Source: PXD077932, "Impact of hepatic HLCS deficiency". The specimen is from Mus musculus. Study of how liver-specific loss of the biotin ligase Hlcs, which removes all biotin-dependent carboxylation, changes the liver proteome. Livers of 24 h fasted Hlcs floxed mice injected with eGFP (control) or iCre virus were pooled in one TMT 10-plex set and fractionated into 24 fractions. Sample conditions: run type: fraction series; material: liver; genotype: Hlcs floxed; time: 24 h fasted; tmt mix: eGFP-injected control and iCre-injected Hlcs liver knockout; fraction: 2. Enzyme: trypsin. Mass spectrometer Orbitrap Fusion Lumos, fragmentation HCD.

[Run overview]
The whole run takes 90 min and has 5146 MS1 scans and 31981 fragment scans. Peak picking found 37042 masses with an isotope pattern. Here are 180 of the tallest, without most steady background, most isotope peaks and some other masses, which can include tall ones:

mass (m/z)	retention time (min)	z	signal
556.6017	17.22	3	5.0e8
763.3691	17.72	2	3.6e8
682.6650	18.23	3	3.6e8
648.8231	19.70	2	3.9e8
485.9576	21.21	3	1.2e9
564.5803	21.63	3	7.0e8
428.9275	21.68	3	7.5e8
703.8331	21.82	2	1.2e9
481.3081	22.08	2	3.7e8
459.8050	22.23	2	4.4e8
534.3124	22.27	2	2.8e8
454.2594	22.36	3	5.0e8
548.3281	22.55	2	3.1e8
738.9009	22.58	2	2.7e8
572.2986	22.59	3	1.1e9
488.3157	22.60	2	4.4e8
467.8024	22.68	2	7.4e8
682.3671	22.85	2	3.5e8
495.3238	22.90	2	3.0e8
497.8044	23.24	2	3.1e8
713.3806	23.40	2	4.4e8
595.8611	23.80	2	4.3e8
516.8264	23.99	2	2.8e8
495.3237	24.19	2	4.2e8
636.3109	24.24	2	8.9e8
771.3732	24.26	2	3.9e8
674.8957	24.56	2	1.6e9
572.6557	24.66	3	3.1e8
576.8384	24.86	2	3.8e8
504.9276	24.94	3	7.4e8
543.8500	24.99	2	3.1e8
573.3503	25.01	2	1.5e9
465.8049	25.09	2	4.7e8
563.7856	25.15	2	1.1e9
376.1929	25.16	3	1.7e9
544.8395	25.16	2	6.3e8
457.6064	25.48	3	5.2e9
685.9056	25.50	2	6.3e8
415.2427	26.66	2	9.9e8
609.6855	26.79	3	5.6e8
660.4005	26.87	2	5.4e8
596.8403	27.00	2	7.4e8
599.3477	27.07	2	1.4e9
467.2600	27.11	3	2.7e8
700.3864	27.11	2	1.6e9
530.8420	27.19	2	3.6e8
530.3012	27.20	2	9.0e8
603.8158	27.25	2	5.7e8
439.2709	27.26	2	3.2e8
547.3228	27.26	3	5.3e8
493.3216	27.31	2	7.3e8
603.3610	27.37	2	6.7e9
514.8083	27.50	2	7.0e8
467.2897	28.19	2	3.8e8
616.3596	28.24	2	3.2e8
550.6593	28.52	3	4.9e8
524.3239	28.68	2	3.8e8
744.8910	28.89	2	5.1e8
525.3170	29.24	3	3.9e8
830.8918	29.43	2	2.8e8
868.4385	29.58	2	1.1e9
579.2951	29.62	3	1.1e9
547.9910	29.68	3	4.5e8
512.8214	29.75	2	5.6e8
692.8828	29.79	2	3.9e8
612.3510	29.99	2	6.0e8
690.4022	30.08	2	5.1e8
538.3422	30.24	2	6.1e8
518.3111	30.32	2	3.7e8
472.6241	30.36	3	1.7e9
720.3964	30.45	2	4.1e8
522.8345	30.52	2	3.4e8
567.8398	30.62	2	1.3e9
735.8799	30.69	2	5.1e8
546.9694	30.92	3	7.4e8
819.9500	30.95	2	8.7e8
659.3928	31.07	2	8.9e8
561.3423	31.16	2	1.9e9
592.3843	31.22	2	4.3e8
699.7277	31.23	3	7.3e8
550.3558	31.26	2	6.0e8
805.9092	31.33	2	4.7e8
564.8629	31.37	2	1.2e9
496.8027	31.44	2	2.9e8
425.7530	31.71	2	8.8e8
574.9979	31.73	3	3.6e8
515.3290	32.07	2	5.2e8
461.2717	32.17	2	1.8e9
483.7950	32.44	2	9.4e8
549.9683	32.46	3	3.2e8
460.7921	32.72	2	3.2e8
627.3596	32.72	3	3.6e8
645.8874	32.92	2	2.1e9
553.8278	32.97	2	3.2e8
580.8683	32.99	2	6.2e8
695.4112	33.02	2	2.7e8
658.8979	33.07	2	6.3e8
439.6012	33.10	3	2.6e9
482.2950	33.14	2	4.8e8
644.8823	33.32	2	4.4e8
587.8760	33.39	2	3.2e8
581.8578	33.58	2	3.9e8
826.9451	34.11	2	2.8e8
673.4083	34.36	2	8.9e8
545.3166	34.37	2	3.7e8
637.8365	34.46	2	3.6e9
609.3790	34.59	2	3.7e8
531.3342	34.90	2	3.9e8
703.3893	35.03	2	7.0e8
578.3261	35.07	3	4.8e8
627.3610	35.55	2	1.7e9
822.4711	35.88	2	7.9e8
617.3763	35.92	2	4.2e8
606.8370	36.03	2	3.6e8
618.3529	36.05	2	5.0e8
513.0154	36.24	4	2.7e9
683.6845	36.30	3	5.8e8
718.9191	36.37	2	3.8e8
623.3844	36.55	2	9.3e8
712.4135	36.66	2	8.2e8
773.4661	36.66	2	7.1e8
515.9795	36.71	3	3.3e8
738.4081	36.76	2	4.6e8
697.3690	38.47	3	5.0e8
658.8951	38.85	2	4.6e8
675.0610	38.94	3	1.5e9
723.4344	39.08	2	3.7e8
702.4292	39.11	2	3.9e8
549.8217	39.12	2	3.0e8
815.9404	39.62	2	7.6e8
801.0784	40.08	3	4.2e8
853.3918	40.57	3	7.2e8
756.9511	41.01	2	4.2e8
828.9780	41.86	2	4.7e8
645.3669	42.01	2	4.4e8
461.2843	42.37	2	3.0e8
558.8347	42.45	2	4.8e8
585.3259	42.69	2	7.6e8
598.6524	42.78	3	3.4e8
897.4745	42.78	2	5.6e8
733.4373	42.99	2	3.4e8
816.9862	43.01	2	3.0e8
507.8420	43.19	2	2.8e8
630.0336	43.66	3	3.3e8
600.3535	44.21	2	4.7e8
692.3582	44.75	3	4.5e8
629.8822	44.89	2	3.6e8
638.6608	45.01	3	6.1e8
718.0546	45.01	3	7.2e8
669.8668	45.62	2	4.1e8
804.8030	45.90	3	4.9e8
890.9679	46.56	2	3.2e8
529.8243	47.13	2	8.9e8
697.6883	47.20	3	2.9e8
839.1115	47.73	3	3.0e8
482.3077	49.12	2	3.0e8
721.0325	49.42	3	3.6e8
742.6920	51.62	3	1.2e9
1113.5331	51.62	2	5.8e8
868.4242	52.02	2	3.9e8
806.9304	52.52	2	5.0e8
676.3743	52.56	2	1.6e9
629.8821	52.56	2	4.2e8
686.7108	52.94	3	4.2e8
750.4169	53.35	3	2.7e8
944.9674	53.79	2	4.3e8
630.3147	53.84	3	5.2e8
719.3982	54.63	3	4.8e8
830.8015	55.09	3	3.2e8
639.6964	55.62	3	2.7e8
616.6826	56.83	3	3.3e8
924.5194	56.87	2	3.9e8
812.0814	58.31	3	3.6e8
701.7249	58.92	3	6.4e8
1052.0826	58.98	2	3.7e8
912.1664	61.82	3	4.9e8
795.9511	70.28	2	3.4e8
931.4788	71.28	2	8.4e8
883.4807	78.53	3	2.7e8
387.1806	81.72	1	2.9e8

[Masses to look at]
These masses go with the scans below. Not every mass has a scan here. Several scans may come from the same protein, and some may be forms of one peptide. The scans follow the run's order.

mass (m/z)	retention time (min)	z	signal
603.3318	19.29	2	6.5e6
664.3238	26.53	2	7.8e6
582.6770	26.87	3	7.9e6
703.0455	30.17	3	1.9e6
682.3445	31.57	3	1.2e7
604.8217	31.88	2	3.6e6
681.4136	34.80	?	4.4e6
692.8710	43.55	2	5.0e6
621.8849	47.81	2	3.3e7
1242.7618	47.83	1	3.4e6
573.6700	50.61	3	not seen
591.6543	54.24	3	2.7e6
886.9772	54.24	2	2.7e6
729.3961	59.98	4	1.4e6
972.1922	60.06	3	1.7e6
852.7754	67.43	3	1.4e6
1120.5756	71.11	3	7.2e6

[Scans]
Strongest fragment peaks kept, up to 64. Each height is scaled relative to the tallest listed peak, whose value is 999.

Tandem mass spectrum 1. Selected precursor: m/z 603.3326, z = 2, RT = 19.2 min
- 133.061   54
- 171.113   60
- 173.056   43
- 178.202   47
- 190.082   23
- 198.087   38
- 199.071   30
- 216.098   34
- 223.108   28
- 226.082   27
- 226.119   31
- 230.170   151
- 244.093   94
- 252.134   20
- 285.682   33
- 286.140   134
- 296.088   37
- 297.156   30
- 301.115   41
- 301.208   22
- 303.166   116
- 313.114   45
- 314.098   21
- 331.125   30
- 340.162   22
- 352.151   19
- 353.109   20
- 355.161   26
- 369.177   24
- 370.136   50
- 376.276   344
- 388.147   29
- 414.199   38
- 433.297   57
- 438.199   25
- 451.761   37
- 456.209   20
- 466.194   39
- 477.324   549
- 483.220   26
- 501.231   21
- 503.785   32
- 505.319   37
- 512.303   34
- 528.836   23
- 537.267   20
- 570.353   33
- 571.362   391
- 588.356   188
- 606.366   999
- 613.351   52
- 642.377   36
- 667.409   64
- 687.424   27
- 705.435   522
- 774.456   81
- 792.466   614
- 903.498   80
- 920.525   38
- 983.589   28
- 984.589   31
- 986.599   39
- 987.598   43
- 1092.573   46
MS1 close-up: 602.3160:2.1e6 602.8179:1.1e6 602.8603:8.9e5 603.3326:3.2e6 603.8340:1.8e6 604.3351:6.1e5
Assignments: b2 = 171.113, int. GD = 173.056, int. QS-H2O = 198.087, int. QS = 216.098, cleaved tag = 230.170, int. DQ = 244.093, b3 = 286.140, int. GDQ = 301.115, int. DQS-H2O = 313.114, int. DQS = 331.125, y1 = 376.276, int. GDQS = 388.147, b4 = 414.199, y6-H2O 2+ = 451.761, y2 = 477.324, b5-H2O = 483.220, b5 = 501.231, y3-H2O = 588.356, y3 = 606.366, y4-H2O = 687.424, y4 = 705.435, y5-H2O = 774.456, y5 = 792.466, y6-NH3 = 903.498, y6 = 920.525, y8 = 1092.573
Top hit: LGDQSVETK[TMT6plex] (near certain, 99%)

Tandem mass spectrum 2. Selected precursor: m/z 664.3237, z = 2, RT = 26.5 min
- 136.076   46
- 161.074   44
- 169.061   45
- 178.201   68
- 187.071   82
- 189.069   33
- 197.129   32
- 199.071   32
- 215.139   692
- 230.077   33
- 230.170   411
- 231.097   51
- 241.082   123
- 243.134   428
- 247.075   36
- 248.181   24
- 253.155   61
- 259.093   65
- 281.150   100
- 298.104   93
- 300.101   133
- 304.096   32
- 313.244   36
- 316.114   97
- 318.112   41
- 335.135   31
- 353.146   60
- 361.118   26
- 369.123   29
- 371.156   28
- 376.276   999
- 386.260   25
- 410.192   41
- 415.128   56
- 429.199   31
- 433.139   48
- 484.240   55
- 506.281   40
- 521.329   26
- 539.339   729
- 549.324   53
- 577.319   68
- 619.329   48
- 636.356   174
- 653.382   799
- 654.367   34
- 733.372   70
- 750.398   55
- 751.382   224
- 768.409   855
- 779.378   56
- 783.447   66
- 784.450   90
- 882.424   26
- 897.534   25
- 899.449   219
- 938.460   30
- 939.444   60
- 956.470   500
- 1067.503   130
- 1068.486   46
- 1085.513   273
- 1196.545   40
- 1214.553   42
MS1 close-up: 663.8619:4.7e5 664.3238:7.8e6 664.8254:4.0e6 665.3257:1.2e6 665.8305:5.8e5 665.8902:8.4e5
Assignments: imm Y = 136.076, int. GM-CO = 161.074, int. EG-H2O = 169.061, int. EG = 187.071, int. GM = 189.069, a2 = 215.139, int. DN = 230.077, cleaved tag = 230.170, int. EE-CO = 231.097, int. EE-H2O = 241.082, b2 = 243.134, int. MD = 247.075, int. EE = 259.093, int. EEG-H2O = 298.104, int. EGM-H2O = 300.101, int. GMD = 304.096, int. EEG = 316.114, int. EGM = 318.112, int. MDN = 361.118, y1 = 376.276, b4 = 429.199, int. EGMD = 433.139, y2-H2O = 521.329, y2 = 539.339, y3-NH3 = 636.356, y3 = 653.382, y4-H2O = 750.398, y4-NH3 = 751.382, y4 = 768.409, y5-NH3 = 882.424, y5 = 899.449, y6-H2O = 938.460, y6-NH3 = 939.444, y6 = 956.470, y7-H2O = 1067.503, y7-NH3 = 1068.486, y7 = 1085.513, y8-H2O = 1196.545, y8 = 1214.553
Top hit: LEEGMDNYK[TMT6plex] (near certain, 99%)

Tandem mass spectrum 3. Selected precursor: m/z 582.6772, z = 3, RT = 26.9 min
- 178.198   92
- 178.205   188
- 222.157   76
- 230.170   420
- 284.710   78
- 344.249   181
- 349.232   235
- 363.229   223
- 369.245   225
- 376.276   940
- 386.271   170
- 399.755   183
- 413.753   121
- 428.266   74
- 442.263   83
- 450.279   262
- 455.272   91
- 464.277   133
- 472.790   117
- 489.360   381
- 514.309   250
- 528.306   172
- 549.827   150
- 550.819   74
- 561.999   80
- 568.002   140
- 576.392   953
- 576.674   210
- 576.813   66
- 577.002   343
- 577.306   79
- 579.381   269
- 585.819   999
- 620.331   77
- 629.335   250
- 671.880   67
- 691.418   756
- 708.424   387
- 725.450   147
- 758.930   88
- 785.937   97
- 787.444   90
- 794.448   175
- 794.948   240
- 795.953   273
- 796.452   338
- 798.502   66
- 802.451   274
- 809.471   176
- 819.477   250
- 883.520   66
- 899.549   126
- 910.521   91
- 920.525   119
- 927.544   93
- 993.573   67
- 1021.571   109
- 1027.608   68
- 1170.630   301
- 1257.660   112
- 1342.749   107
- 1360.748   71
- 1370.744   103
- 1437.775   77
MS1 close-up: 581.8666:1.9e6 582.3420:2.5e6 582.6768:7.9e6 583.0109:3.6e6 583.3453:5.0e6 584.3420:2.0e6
Assignments: cleaved tag = 230.170, b4 2+ = 363.229, y1 = 376.276, b1 = 386.271, b5 2+ = 413.753, b6-H2O 2+ = 455.272, b6 2+ = 464.277, y2 = 489.360, b7 2+ = 528.306, y3 = 576.392, prec-H2O 3+ = 576.674, b8-H2O 2+ = 576.813, prec-NH3 3+ = 577.002, b8-NH3 2+ = 577.306, b3-NH3 = 579.381, b8 2+ = 585.819, b9-H2O 2+ = 620.331, b9 2+ = 629.335, y10-H2O 2+ = 671.880, y4 = 691.418, b4-NH3 = 708.424, b4 = 725.450, y5-NH3 = 802.451, b5-NH3 = 809.471, y5 = 819.477, a6 = 899.549, b6-NH3 = 910.521, y6 = 920.525, b6 = 927.544, y7 = 1021.571, b8 = 1170.630, b9 = 1257.660, y10-H2O = 1342.749, y10 = 1360.748, b10 = 1370.744
Top hit: [TMT6plex]-RPLETTQDSLK[TMT6plex] (near certain, 99%)

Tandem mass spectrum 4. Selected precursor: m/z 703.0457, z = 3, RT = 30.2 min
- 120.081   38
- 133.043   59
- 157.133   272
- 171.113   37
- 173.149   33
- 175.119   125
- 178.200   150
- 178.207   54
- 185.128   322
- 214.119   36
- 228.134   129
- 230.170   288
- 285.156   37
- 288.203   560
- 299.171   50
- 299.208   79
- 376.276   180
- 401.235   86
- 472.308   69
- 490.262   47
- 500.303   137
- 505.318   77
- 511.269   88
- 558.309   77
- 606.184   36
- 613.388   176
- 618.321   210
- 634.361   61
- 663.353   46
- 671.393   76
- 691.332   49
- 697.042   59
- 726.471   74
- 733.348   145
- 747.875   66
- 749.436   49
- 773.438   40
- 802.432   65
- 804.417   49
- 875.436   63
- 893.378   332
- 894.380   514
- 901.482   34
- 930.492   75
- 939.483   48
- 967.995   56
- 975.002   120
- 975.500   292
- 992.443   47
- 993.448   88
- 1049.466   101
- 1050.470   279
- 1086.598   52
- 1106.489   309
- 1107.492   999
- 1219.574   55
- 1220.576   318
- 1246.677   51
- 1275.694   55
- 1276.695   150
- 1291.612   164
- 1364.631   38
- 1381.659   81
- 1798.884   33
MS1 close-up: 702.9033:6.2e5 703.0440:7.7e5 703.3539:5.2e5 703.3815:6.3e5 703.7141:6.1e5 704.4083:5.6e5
Assignments: imm C(cam) = 133.043, cleaved tag = 230.170, y1 = 376.276, b2 = 401.235, a3 = 472.308, b3 = 500.303, y2 = 505.318, y6 2+ = 511.269, b4 = 613.388, y3 = 634.361, y10 2+ = 691.332, prec-H2O 3+ = 697.042, b5 = 726.471, y11 2+ = 747.875, y4-NH3 = 773.438, y12 2+ = 804.417, b9 = 1086.598, y10-NH3 = 1364.631, y10 = 1381.659
Top hit: [TMT6plex]-GNVLLSSGEAC[Carbamidomethyl]REEK[TMT6plex] (near certain, 99%)

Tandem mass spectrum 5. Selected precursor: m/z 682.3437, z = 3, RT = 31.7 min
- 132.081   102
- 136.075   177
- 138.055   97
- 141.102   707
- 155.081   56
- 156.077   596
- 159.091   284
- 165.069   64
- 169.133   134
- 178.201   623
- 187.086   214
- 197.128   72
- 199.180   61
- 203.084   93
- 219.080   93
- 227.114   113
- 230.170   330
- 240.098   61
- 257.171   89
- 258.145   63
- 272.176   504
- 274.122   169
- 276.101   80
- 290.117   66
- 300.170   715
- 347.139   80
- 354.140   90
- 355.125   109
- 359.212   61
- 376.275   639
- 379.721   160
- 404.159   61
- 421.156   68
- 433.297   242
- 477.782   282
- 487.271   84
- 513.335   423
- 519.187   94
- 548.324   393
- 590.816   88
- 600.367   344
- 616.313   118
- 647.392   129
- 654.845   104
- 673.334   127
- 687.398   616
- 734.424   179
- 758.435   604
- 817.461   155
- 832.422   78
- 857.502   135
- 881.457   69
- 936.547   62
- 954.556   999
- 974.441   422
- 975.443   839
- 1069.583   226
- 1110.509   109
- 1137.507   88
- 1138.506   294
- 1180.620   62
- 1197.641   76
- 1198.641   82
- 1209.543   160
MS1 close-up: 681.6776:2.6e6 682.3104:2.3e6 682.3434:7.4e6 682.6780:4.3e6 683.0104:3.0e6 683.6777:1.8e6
Assignments: imm W = 159.091, int. PV-CO = 169.133, int. PV = 197.128, int. AM = 203.084, int. M[Oxidation]A = 219.080, cleaved tag = 230.170, y2 2+ = 257.171, int. VAS = 258.145, a2 = 272.176, int. AAM = 274.122, int. M[Oxidation]AA = 290.117, b2 = 300.170, y1 = 376.275, y5 2+ = 379.721, int. M[Oxidation]AAM = 421.156, y7 2+ = 477.782, y2 = 513.335, y9-NH3 2+ = 590.816, y3 = 600.367, y10-NH3 2+ = 654.845, y4 = 687.398, y5 = 758.435, y6 = 857.502, y7-H2O = 936.547, y7 = 954.556, y8 = 1069.583, y9-NH3 = 1180.620, y9 = 1197.641, y9 M+1 = 1198.641
Top hit: LWM[Oxidation]AAMQQDPVASSHK[TMT6plex] (toss-up, 50%) / LWMAAM[Oxidation]QQDPVASSHK[TMT6plex] (toss-up, 45%)

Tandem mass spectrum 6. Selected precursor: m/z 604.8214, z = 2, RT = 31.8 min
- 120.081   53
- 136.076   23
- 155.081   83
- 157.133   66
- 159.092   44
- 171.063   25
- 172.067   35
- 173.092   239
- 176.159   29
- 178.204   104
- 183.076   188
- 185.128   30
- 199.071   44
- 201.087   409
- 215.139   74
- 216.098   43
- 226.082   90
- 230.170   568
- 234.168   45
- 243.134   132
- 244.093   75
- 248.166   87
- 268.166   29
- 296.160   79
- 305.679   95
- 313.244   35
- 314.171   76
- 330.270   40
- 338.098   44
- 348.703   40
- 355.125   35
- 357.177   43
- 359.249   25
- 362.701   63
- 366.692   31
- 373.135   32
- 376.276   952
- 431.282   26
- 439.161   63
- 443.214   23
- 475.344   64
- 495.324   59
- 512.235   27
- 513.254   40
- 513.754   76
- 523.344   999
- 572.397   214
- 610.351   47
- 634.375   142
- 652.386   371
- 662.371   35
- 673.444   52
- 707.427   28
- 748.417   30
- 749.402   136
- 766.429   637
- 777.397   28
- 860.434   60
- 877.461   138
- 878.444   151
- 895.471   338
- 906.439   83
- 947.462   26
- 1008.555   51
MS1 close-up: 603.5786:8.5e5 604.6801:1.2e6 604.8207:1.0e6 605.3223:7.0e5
Assignments: imm F = 120.081, int. AL-CO = 157.133, a2 = 173.092, b2-H2O = 183.076, int. AL = 185.128, b2 = 201.087, int. LE-CO = 215.139, int. EN-CO = 216.098, int. EN-H2O = 226.082, cleaved tag = 230.170, int. LE = 243.134, int. EN = 244.093, b3-H2O = 296.160, b3 = 314.171, int. ENE-H2O = 355.125, int. LEN = 357.177, y1-NH3 = 359.249, int. ENE = 373.135, y1 = 376.276, b4 = 443.214, y2 = 523.344, y3-H2O = 634.375, y3 = 652.386, y4-H2O = 748.417, y4-NH3 = 749.402, y4 = 766.429, y5-H2O = 877.461, y5-NH3 = 878.444, y5 = 895.471, y6 = 1008.555
Top hit: EALENEFK[TMT6plex] (near certain, 99%)

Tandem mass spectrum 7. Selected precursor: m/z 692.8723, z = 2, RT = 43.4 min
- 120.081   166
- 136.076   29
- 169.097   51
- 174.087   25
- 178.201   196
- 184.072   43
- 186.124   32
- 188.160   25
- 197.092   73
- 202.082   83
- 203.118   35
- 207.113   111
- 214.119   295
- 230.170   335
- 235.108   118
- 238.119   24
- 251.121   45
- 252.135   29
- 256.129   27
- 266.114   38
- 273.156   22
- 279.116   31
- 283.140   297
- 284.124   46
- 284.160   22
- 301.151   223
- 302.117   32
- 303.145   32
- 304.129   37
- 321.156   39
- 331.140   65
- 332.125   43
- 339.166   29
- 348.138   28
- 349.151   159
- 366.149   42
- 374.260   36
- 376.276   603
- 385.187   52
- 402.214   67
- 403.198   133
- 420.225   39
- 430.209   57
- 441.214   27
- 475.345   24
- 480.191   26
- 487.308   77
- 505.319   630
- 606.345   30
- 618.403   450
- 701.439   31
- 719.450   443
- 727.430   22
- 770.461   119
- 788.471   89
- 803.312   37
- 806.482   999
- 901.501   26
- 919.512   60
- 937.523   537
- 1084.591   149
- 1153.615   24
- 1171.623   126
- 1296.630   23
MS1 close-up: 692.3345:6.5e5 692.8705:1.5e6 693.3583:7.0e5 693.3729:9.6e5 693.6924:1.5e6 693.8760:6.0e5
Assignments: imm F = 120.081, int. NS-CO = 174.087, int. NS-H2O = 184.072, a2 = 186.124, b2-NH3 = 197.092, int. NS = 202.082, int. SF-CO = 207.113, b2 = 214.119, cleaved tag = 230.170, int. SF = 235.108, int. FM-CO = 251.121, a3 = 273.156, int. FM = 279.116, b3-H2O = 283.140, b3-NH3 = 284.124, b3 = 301.151, int. NSF-H2O = 331.140, int. SFM-H2O = 348.138, int. NSF = 349.151, int. SFM = 366.149, y1 = 376.276, b4-H2O = 430.209, int. NSFM = 480.191, y2-H2O = 487.308, y2 = 505.319, y3 = 618.403, y4-H2O = 701.439, y4 = 719.450, y5-H2O = 788.471, y5 = 806.482, y6-H2O = 919.512, y6 = 937.523, y7 = 1084.591, y8-H2O = 1153.615, y8 = 1171.623
Top hit: VNSFMSTLEK[TMT6plex] (near certain, 99%)

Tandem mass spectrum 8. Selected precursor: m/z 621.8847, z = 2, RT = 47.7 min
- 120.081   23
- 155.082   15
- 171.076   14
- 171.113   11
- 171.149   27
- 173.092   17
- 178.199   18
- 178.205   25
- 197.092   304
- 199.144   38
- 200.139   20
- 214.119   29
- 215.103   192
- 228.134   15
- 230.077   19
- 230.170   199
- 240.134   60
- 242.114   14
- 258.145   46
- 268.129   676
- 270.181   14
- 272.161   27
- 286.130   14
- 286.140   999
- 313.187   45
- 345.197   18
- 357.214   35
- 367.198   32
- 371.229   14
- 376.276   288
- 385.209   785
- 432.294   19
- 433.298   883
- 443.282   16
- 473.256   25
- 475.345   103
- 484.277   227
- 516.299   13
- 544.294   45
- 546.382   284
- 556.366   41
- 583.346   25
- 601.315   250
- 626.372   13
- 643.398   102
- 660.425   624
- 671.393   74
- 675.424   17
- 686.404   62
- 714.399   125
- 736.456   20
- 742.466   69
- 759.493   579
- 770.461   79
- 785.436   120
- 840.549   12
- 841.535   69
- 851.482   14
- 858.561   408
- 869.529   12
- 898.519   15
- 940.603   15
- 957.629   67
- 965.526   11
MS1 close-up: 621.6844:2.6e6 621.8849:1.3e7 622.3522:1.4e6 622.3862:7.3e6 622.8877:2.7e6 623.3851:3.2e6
Assignments: int. TA-H2O = 155.082, int. AV = 171.113, int. VV-CO = 171.149, int. TA = 173.092, b2-H2O = 197.092, int. VV = 199.144, int. NI-CO = 200.139, int. VN = 214.119, b2 = 215.103, int. NI = 228.134, cleaved tag = 230.170, a3 = 258.145, b3-H2O = 268.129, int. AVV = 270.181, int. TAV = 272.161, b3 = 286.140, int. VVN = 313.187, a4 = 357.214, b4-H2O = 367.198, int. TAVV = 371.229, y1 = 376.276, b4 = 385.209, y2 = 433.298, b5 = 484.277, y3 = 546.382, b6 = 583.346, y4-NH3 = 643.398, y4 = 660.425, y5-NH3 = 742.466, y5 = 759.493, y6-NH3 = 841.535, y6 = 858.561, y7-NH3 = 940.603, y7 = 957.629
Top hit: [Acetyl]-ATAVVVNIGK[TMT6plex] (near certain, 99%)

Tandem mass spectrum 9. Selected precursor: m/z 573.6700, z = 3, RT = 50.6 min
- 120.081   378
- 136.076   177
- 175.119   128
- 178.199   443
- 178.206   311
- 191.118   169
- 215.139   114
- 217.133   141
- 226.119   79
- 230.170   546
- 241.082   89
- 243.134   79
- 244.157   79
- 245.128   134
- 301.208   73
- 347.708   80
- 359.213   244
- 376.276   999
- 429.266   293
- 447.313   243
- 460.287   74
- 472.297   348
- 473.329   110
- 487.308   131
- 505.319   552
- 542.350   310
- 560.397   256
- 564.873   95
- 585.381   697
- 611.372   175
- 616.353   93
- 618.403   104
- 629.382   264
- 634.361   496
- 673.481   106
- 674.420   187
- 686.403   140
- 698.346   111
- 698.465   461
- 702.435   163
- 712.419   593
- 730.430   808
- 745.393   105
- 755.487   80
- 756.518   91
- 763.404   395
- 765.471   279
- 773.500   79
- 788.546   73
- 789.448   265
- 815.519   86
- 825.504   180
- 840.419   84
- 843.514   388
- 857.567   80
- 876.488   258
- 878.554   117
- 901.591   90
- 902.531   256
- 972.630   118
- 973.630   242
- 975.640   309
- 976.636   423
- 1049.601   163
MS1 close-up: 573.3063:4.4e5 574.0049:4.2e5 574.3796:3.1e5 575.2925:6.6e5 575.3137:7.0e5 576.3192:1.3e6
Assignments: int. TI = 215.139, cleaved tag = 230.170, int. LE = 243.134, y2-H2O 2+ = 244.157, b1 = 301.208, y1 = 376.276, b2 = 429.266, y2-H2O = 487.308, y2 = 505.319, b3 = 542.350, b4-H2O = 611.372, y3-H2O = 616.353, b4 = 629.382, y3 = 634.361, a5 = 702.435, b5-H2O = 712.419, b5 = 730.430, y4-H2O = 745.393, y4 = 763.404, a6 = 815.519, b6-H2O = 825.504, b6 = 843.514, y5 = 876.488
Top hit: [TMT6plex]-AQLSTILEEEK[TMT6plex] (near certain, 99%)

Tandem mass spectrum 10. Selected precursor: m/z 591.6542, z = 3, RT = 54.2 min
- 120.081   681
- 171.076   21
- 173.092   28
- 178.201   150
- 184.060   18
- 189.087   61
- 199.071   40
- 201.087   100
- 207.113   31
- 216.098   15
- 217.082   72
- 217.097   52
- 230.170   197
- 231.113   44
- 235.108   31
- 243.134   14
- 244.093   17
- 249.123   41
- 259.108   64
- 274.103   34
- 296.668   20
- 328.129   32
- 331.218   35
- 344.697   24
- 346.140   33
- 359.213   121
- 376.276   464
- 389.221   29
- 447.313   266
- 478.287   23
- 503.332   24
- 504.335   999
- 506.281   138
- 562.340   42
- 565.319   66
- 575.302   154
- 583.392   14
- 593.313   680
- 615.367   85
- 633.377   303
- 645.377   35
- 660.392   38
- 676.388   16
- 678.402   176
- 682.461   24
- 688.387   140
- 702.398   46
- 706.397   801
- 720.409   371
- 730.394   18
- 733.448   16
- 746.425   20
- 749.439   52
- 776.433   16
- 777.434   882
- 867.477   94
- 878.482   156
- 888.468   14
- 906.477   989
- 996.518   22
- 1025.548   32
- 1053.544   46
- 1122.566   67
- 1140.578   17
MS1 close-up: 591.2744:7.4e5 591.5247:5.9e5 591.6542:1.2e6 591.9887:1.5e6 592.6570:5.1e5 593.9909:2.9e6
Assignments: imm F = 120.081, int. AE-CO = 173.092, int. SE-CO = 189.087, int. SE-H2O = 199.071, int. AE = 201.087, int. FS-CO = 207.113, int. SE = 217.082, int. FS-H2O = 217.097, cleaved tag = 230.170, int. FS = 235.108, int. SEG = 274.103, a1 = 331.218, b1 = 359.213, y1 = 376.276, y2 = 447.313, a2 = 478.287, y3 = 504.335, b2 = 506.281, a3 = 565.319, b3-H2O = 575.302, b3 = 593.313, y4-H2O = 615.367, y4 = 633.377, a4 = 678.402, b4-H2O = 688.387, y5-H2O = 702.398, b4 = 706.397, y5 = 720.409, a5 = 749.439, b5 = 777.434, y6 = 867.477, a6 = 878.482, b6-H2O = 888.468, b6 = 906.477, y7 = 996.518, a7 = 1025.548, b7 = 1053.544, b8-H2O = 1122.566, b8 = 1140.578
Top hit: [TMT6plex]-EFSIAEFSEGAK[TMT6plex] (near certain, 99%)

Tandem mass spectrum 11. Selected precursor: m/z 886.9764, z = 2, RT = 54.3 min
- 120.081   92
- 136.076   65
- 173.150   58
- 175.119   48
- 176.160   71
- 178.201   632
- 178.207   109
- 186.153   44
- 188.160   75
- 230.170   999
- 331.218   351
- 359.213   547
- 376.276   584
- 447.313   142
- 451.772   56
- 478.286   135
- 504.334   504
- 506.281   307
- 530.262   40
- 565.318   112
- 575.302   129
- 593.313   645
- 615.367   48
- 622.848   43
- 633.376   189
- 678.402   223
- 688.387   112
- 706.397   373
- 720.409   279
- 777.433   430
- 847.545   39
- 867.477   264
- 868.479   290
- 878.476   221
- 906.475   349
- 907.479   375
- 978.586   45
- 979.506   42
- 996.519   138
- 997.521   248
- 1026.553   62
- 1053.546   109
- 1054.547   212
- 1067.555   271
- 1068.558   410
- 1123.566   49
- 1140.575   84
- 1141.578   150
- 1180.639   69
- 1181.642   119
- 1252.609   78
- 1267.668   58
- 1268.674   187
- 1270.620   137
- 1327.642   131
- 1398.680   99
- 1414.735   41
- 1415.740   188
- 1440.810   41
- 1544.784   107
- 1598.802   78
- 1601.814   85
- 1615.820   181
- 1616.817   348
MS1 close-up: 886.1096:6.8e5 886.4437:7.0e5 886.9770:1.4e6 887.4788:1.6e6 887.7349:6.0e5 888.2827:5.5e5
Same neutral mass as scan 10, in a different charge state and at about the same time. The peaks in common include scan 10's b8, y1, y2, y3, y4, y5, y6 and y7.
Assignments: imm F = 120.081, cleaved tag = 230.170, a1 = 331.218, b1 = 359.213, y1 = 376.276, y2 = 447.313, a2 = 478.286, y3 = 504.334, b2 = 506.281, a3 = 565.318, b3-H2O = 575.302, b3 = 593.313, y4-H2O = 615.367, y4 = 633.376, a4 = 678.402, b4-H2O = 688.387, b4 = 706.397, y5 = 720.409, b5 = 777.433, y6 = 867.477, y6 M+1 = 868.479, a6 = 878.476, b6 = 906.475, b6 M+1 = 907.479, y7 = 996.519, b7 = 1053.546, y8 = 1067.555, b8 = 1140.575, y9 = 1180.639, y10 = 1267.668, y11 = 1414.735
Top hit: [TMT6plex]-EFSIAEFSEGAK[TMT6plex] (near certain, 99%)

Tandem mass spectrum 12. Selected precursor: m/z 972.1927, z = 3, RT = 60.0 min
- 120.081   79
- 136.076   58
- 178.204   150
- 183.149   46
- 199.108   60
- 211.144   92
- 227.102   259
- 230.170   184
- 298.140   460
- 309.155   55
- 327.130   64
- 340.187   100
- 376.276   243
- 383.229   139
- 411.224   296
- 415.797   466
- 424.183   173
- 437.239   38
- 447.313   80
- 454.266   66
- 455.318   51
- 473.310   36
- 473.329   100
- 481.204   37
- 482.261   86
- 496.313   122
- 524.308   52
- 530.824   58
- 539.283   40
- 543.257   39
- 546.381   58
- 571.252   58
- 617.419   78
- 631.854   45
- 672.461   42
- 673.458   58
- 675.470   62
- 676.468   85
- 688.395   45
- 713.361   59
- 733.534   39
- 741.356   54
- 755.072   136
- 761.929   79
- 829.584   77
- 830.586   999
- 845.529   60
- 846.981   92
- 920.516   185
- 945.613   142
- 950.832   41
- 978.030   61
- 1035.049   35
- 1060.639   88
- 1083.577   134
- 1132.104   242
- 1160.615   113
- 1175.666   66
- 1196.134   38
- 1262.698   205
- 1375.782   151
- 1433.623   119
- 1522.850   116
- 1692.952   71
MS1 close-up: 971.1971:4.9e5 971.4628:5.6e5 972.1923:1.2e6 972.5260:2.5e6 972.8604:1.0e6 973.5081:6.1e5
Assignments: imm F = 120.081, a2 = 183.149, int. PE-CO = 199.108, b2 = 211.144, int. PE = 227.102, cleaved tag = 230.170, int. PEA = 298.140, int. PPN = 309.155, int. PND = 327.130, b3 = 340.187, y1 = 376.276, a4 = 383.229, b4 = 411.224, y3 2+ = 415.797, int. PPND = 424.183, int. PK[TMT6plex] = 455.318, y4 2+ = 473.310, int. PEALA = 482.261, a5 = 496.313, b5 = 524.308, y5 2+ = 530.824, int. PEALAG = 539.283, int. PPNDF = 571.252, y7 2+ = 631.854, y8 2+ = 688.395, y2 = 733.534, y9 2+ = 761.929, y3 = 830.586, y11 2+ = 846.981, y12 2+ = 920.516, y4 = 945.613, y13 2+ = 978.030, y14 2+ = 1035.049, y5 = 1060.639, y15 2+ = 1083.577, y16 2+ = 1132.104, y17 2+ = 1160.615, y6 = 1175.666, y18 2+ = 1196.134, y7 = 1262.698, y8 = 1375.782, y9 = 1522.850, y11 = 1692.952
Top hit: IPEALAGPPNDFGLFLSDDDPK[TMT6plex]K[TMT6plex] (near certain, 99%)

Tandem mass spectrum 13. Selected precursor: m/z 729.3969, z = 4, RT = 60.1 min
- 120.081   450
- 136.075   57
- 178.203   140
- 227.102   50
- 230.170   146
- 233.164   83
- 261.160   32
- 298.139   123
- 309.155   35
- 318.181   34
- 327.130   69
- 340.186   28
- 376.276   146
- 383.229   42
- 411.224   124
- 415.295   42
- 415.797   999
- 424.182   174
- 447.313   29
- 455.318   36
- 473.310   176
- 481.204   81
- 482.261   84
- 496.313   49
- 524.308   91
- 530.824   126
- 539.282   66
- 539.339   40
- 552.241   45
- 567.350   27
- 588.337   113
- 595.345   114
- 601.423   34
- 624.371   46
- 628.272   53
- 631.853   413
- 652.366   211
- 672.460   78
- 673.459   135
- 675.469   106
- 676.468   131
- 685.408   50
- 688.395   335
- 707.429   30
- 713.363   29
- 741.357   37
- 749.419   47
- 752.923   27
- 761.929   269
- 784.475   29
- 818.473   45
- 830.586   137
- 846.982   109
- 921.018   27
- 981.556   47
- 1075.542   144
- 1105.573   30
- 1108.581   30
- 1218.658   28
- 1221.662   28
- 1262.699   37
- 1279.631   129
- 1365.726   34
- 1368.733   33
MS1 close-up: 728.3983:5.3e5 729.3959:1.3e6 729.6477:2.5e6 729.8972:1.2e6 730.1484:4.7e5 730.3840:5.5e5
Same neutral mass as scan 12, at another charge and at about the same time. Recurring here: scan 12's y3 2+, y4 2+, y5 2+, y7, y7 2+, y8 2+, y9 2+ and y11 2+.
Assignments: imm F = 120.081, int. PE = 227.102, cleaved tag = 230.170, int. LF-CO = 233.164, int. LF = 261.160, int. PEA = 298.139, int. PPN = 309.155, int. FGL = 318.181, int. PND = 327.130, b3 = 340.186, y1 = 376.276, a4 = 383.229, b4 = 411.224, y3 2+ = 415.797, int. PPND = 424.182, int. PK[TMT6plex] = 455.318, y4 2+ = 473.310, int. PEALA = 482.261, a5 = 496.313, b5 = 524.308, y5 2+ = 530.824, int. PEALAG = 539.282, a6 = 567.350, y6 2+ = 588.337, b6 = 595.345, a7 = 624.371, int. PPNDFG = 628.272, y7 2+ = 631.853, b7 = 652.366, y8 2+ = 688.395, b8 = 749.419, y9-H2O 2+ = 752.923, y9 2+ = 761.929, y10 2+ = 818.473, y3 = 830.586, y11 2+ = 846.982, b11 = 1075.542, y7 = 1262.699, b13 = 1279.631
Top hit: IPEALAGPPNDFGLFLSDDDPK[TMT6plex]K[TMT6plex] (near certain, 99%)

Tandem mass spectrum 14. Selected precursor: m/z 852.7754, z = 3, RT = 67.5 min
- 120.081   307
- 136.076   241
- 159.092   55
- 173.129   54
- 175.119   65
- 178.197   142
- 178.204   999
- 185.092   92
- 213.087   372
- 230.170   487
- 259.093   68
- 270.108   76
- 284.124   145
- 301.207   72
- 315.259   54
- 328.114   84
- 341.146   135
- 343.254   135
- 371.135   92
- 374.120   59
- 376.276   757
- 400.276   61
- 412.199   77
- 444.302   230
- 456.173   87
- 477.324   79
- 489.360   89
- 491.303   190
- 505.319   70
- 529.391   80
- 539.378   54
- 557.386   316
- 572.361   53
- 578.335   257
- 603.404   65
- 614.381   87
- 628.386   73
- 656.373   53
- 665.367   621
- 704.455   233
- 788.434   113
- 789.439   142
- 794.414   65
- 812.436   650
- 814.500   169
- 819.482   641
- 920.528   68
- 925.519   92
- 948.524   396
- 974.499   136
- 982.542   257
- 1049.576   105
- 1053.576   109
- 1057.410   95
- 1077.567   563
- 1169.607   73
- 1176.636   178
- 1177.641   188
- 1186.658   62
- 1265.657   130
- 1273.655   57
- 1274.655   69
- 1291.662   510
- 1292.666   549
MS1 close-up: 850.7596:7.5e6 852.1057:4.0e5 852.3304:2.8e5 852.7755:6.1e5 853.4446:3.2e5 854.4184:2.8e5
Assignments: imm F = 120.081, int. DP-CO = 185.092, int. DP = 213.087, cleaved tag = 230.170, int. EE = 259.093, int. PDA = 284.124, a1 = 315.259, int. DPD = 328.114, int. PDAG = 341.146, b1 = 343.254, int. DEE = 374.120, y1 = 376.276, b2 = 444.302, y2 = 491.303, a3 = 529.391, b3-H2O = 539.378, b3 = 557.386, y3 = 578.335, y4 = 665.367, b4 = 704.455, y5 = 812.436, b5 = 819.482, a6 = 920.528, y6 = 925.519, b6 = 948.524, y7 = 982.542, a7 = 1049.576, y8 = 1053.576, b7 = 1077.567, b8 = 1176.636, b8 M+1 = 1177.641, y10 = 1265.657, b9-H2O = 1273.655, b9-H2O M+1 = 1274.655, b9 = 1291.662, b9 M+1 = 1292.666
Top hit: [TMT6plex]-LTIFDEEVDPDAGLFSSDK[TMT6plex] (near certain, 99%)

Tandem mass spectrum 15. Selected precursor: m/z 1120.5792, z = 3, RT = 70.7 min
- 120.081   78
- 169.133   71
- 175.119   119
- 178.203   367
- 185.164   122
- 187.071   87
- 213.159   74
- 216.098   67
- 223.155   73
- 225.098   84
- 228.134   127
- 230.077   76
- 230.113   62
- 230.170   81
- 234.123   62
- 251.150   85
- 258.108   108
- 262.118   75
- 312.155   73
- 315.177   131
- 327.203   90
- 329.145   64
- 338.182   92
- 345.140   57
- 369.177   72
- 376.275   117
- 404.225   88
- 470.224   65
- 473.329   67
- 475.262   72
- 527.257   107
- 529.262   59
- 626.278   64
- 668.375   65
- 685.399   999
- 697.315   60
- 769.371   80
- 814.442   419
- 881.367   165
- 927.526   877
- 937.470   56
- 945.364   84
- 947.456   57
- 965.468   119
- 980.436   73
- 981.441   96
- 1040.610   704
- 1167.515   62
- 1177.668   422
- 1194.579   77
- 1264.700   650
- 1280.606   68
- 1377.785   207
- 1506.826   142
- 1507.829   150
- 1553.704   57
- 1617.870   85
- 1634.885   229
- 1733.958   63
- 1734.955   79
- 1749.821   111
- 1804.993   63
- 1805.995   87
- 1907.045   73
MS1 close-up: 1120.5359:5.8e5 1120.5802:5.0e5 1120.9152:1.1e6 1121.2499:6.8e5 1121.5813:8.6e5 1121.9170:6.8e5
Assignments: y1 = 175.119, b2 = 187.071, int. SQ = 216.098, int. LH-CO = 223.155, int. SH = 225.098, int. VQ = 228.134, int. TQ = 230.113, int. LH = 251.150, int. QE = 258.108, int. QEA = 329.145, int. ISH = 338.182, int. SQE = 345.140, b4-H2O = 369.177, y4 = 404.225, y5 = 475.262, b6-H2O = 626.278, y7-NH3 = 668.375, y7 = 685.399, b7-H2O = 697.315, b14-H2O 2+ = 769.371, y8 = 814.442, y9 = 927.526, a9 = 937.470, b9-H2O = 947.456, b9 = 965.468, y10 = 1040.610, y11 = 1177.668, b11 = 1194.579, y12 = 1264.700, y13 = 1377.785, y14 = 1506.826, y14 M+1 = 1507.829, y15-NH3 = 1617.870, y15 = 1634.885, y16 = 1733.958, y16 M+1 = 1734.955, y17 = 1804.993, y17 M+1 = 1805.995
Top hit: EGISQEALHTQM[Oxidation]LTAVQEISHLIEPLASAAR (near certain, 99%)

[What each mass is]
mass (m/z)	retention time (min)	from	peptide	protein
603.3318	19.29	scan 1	LGDQSVETK[TMT6plex]	Maip1
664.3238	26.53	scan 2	LEEGMDNYK[TMT6plex]	Gsto1
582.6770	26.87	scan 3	[TMT6plex]-RPLETTQDSLK[TMT6plex]	Hs1bp3
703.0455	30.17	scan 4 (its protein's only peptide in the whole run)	[TMT6plex]-GNVLLSSGEAC[Carbamidomethyl]REEK[TMT6plex]	Naa10 (rests on one peptide)
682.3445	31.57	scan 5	LWM[Oxidation]AAMQQDPVASSHK[TMT6plex] (site uncertain)	Gsto1
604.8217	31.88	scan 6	EALENEFK[TMT6plex]	Gsto1
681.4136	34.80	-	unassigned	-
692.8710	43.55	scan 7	VNSFMSTLEK[TMT6plex]	Apoa4
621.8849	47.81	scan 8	[Acetyl]-ATAVVVNIGK[TMT6plex]	Paics
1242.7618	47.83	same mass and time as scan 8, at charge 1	[Acetyl]-ATAVVVNIGK[TMT6plex]	Paics
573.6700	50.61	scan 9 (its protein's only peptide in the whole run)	[TMT6plex]-AQLSTILEEEK[TMT6plex]	Ptk2 (rests on one peptide)
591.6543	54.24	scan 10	[TMT6plex]-EFSIAEFSEGAK[TMT6plex]	Maip1
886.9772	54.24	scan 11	[TMT6plex]-EFSIAEFSEGAK[TMT6plex]	Maip1
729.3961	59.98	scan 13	IPEALAGPPNDFGLFLSDDDPK[TMT6plex]K[TMT6plex]	Tln1
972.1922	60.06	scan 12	IPEALAGPPNDFGLFLSDDDPK[TMT6plex]K[TMT6plex]	Tln1
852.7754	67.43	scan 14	[TMT6plex]-LTIFDEEVDPDAGLFSSDK[TMT6plex]	Hs1bp3
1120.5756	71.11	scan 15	EGISQEALHTQM[Oxidation]LTAVQEISHLIEPLASAAR	Tln1

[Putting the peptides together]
- Scans 1, 10 and 11: 2 peptides of m-AAA protease-interacting protein 1, mitochondrial (Maip1, Q8BHE8). These scans cover residues 138-149 and 250-258 of its 291 residues.
- Scans 2, 5 and 6: 3 peptides of Glutathione S-transferase omega-1 (Gsto1, O09131). These scans cover residues 144-151, 153-161 and 200-215 of its 240 residues.
- Scans 3 and 14: 2 peptides of HCLS1-binding protein 3 (Hs1bp3, Q3TC93). These scans cover residues 233-251 and 258-268 of its 395 residues.
- Scans 12, 13 and 15: 2 peptides of Talin-1 (Tln1, P26039). These scans cover residues 36-58 and 1691-1721 of its 2541 residues.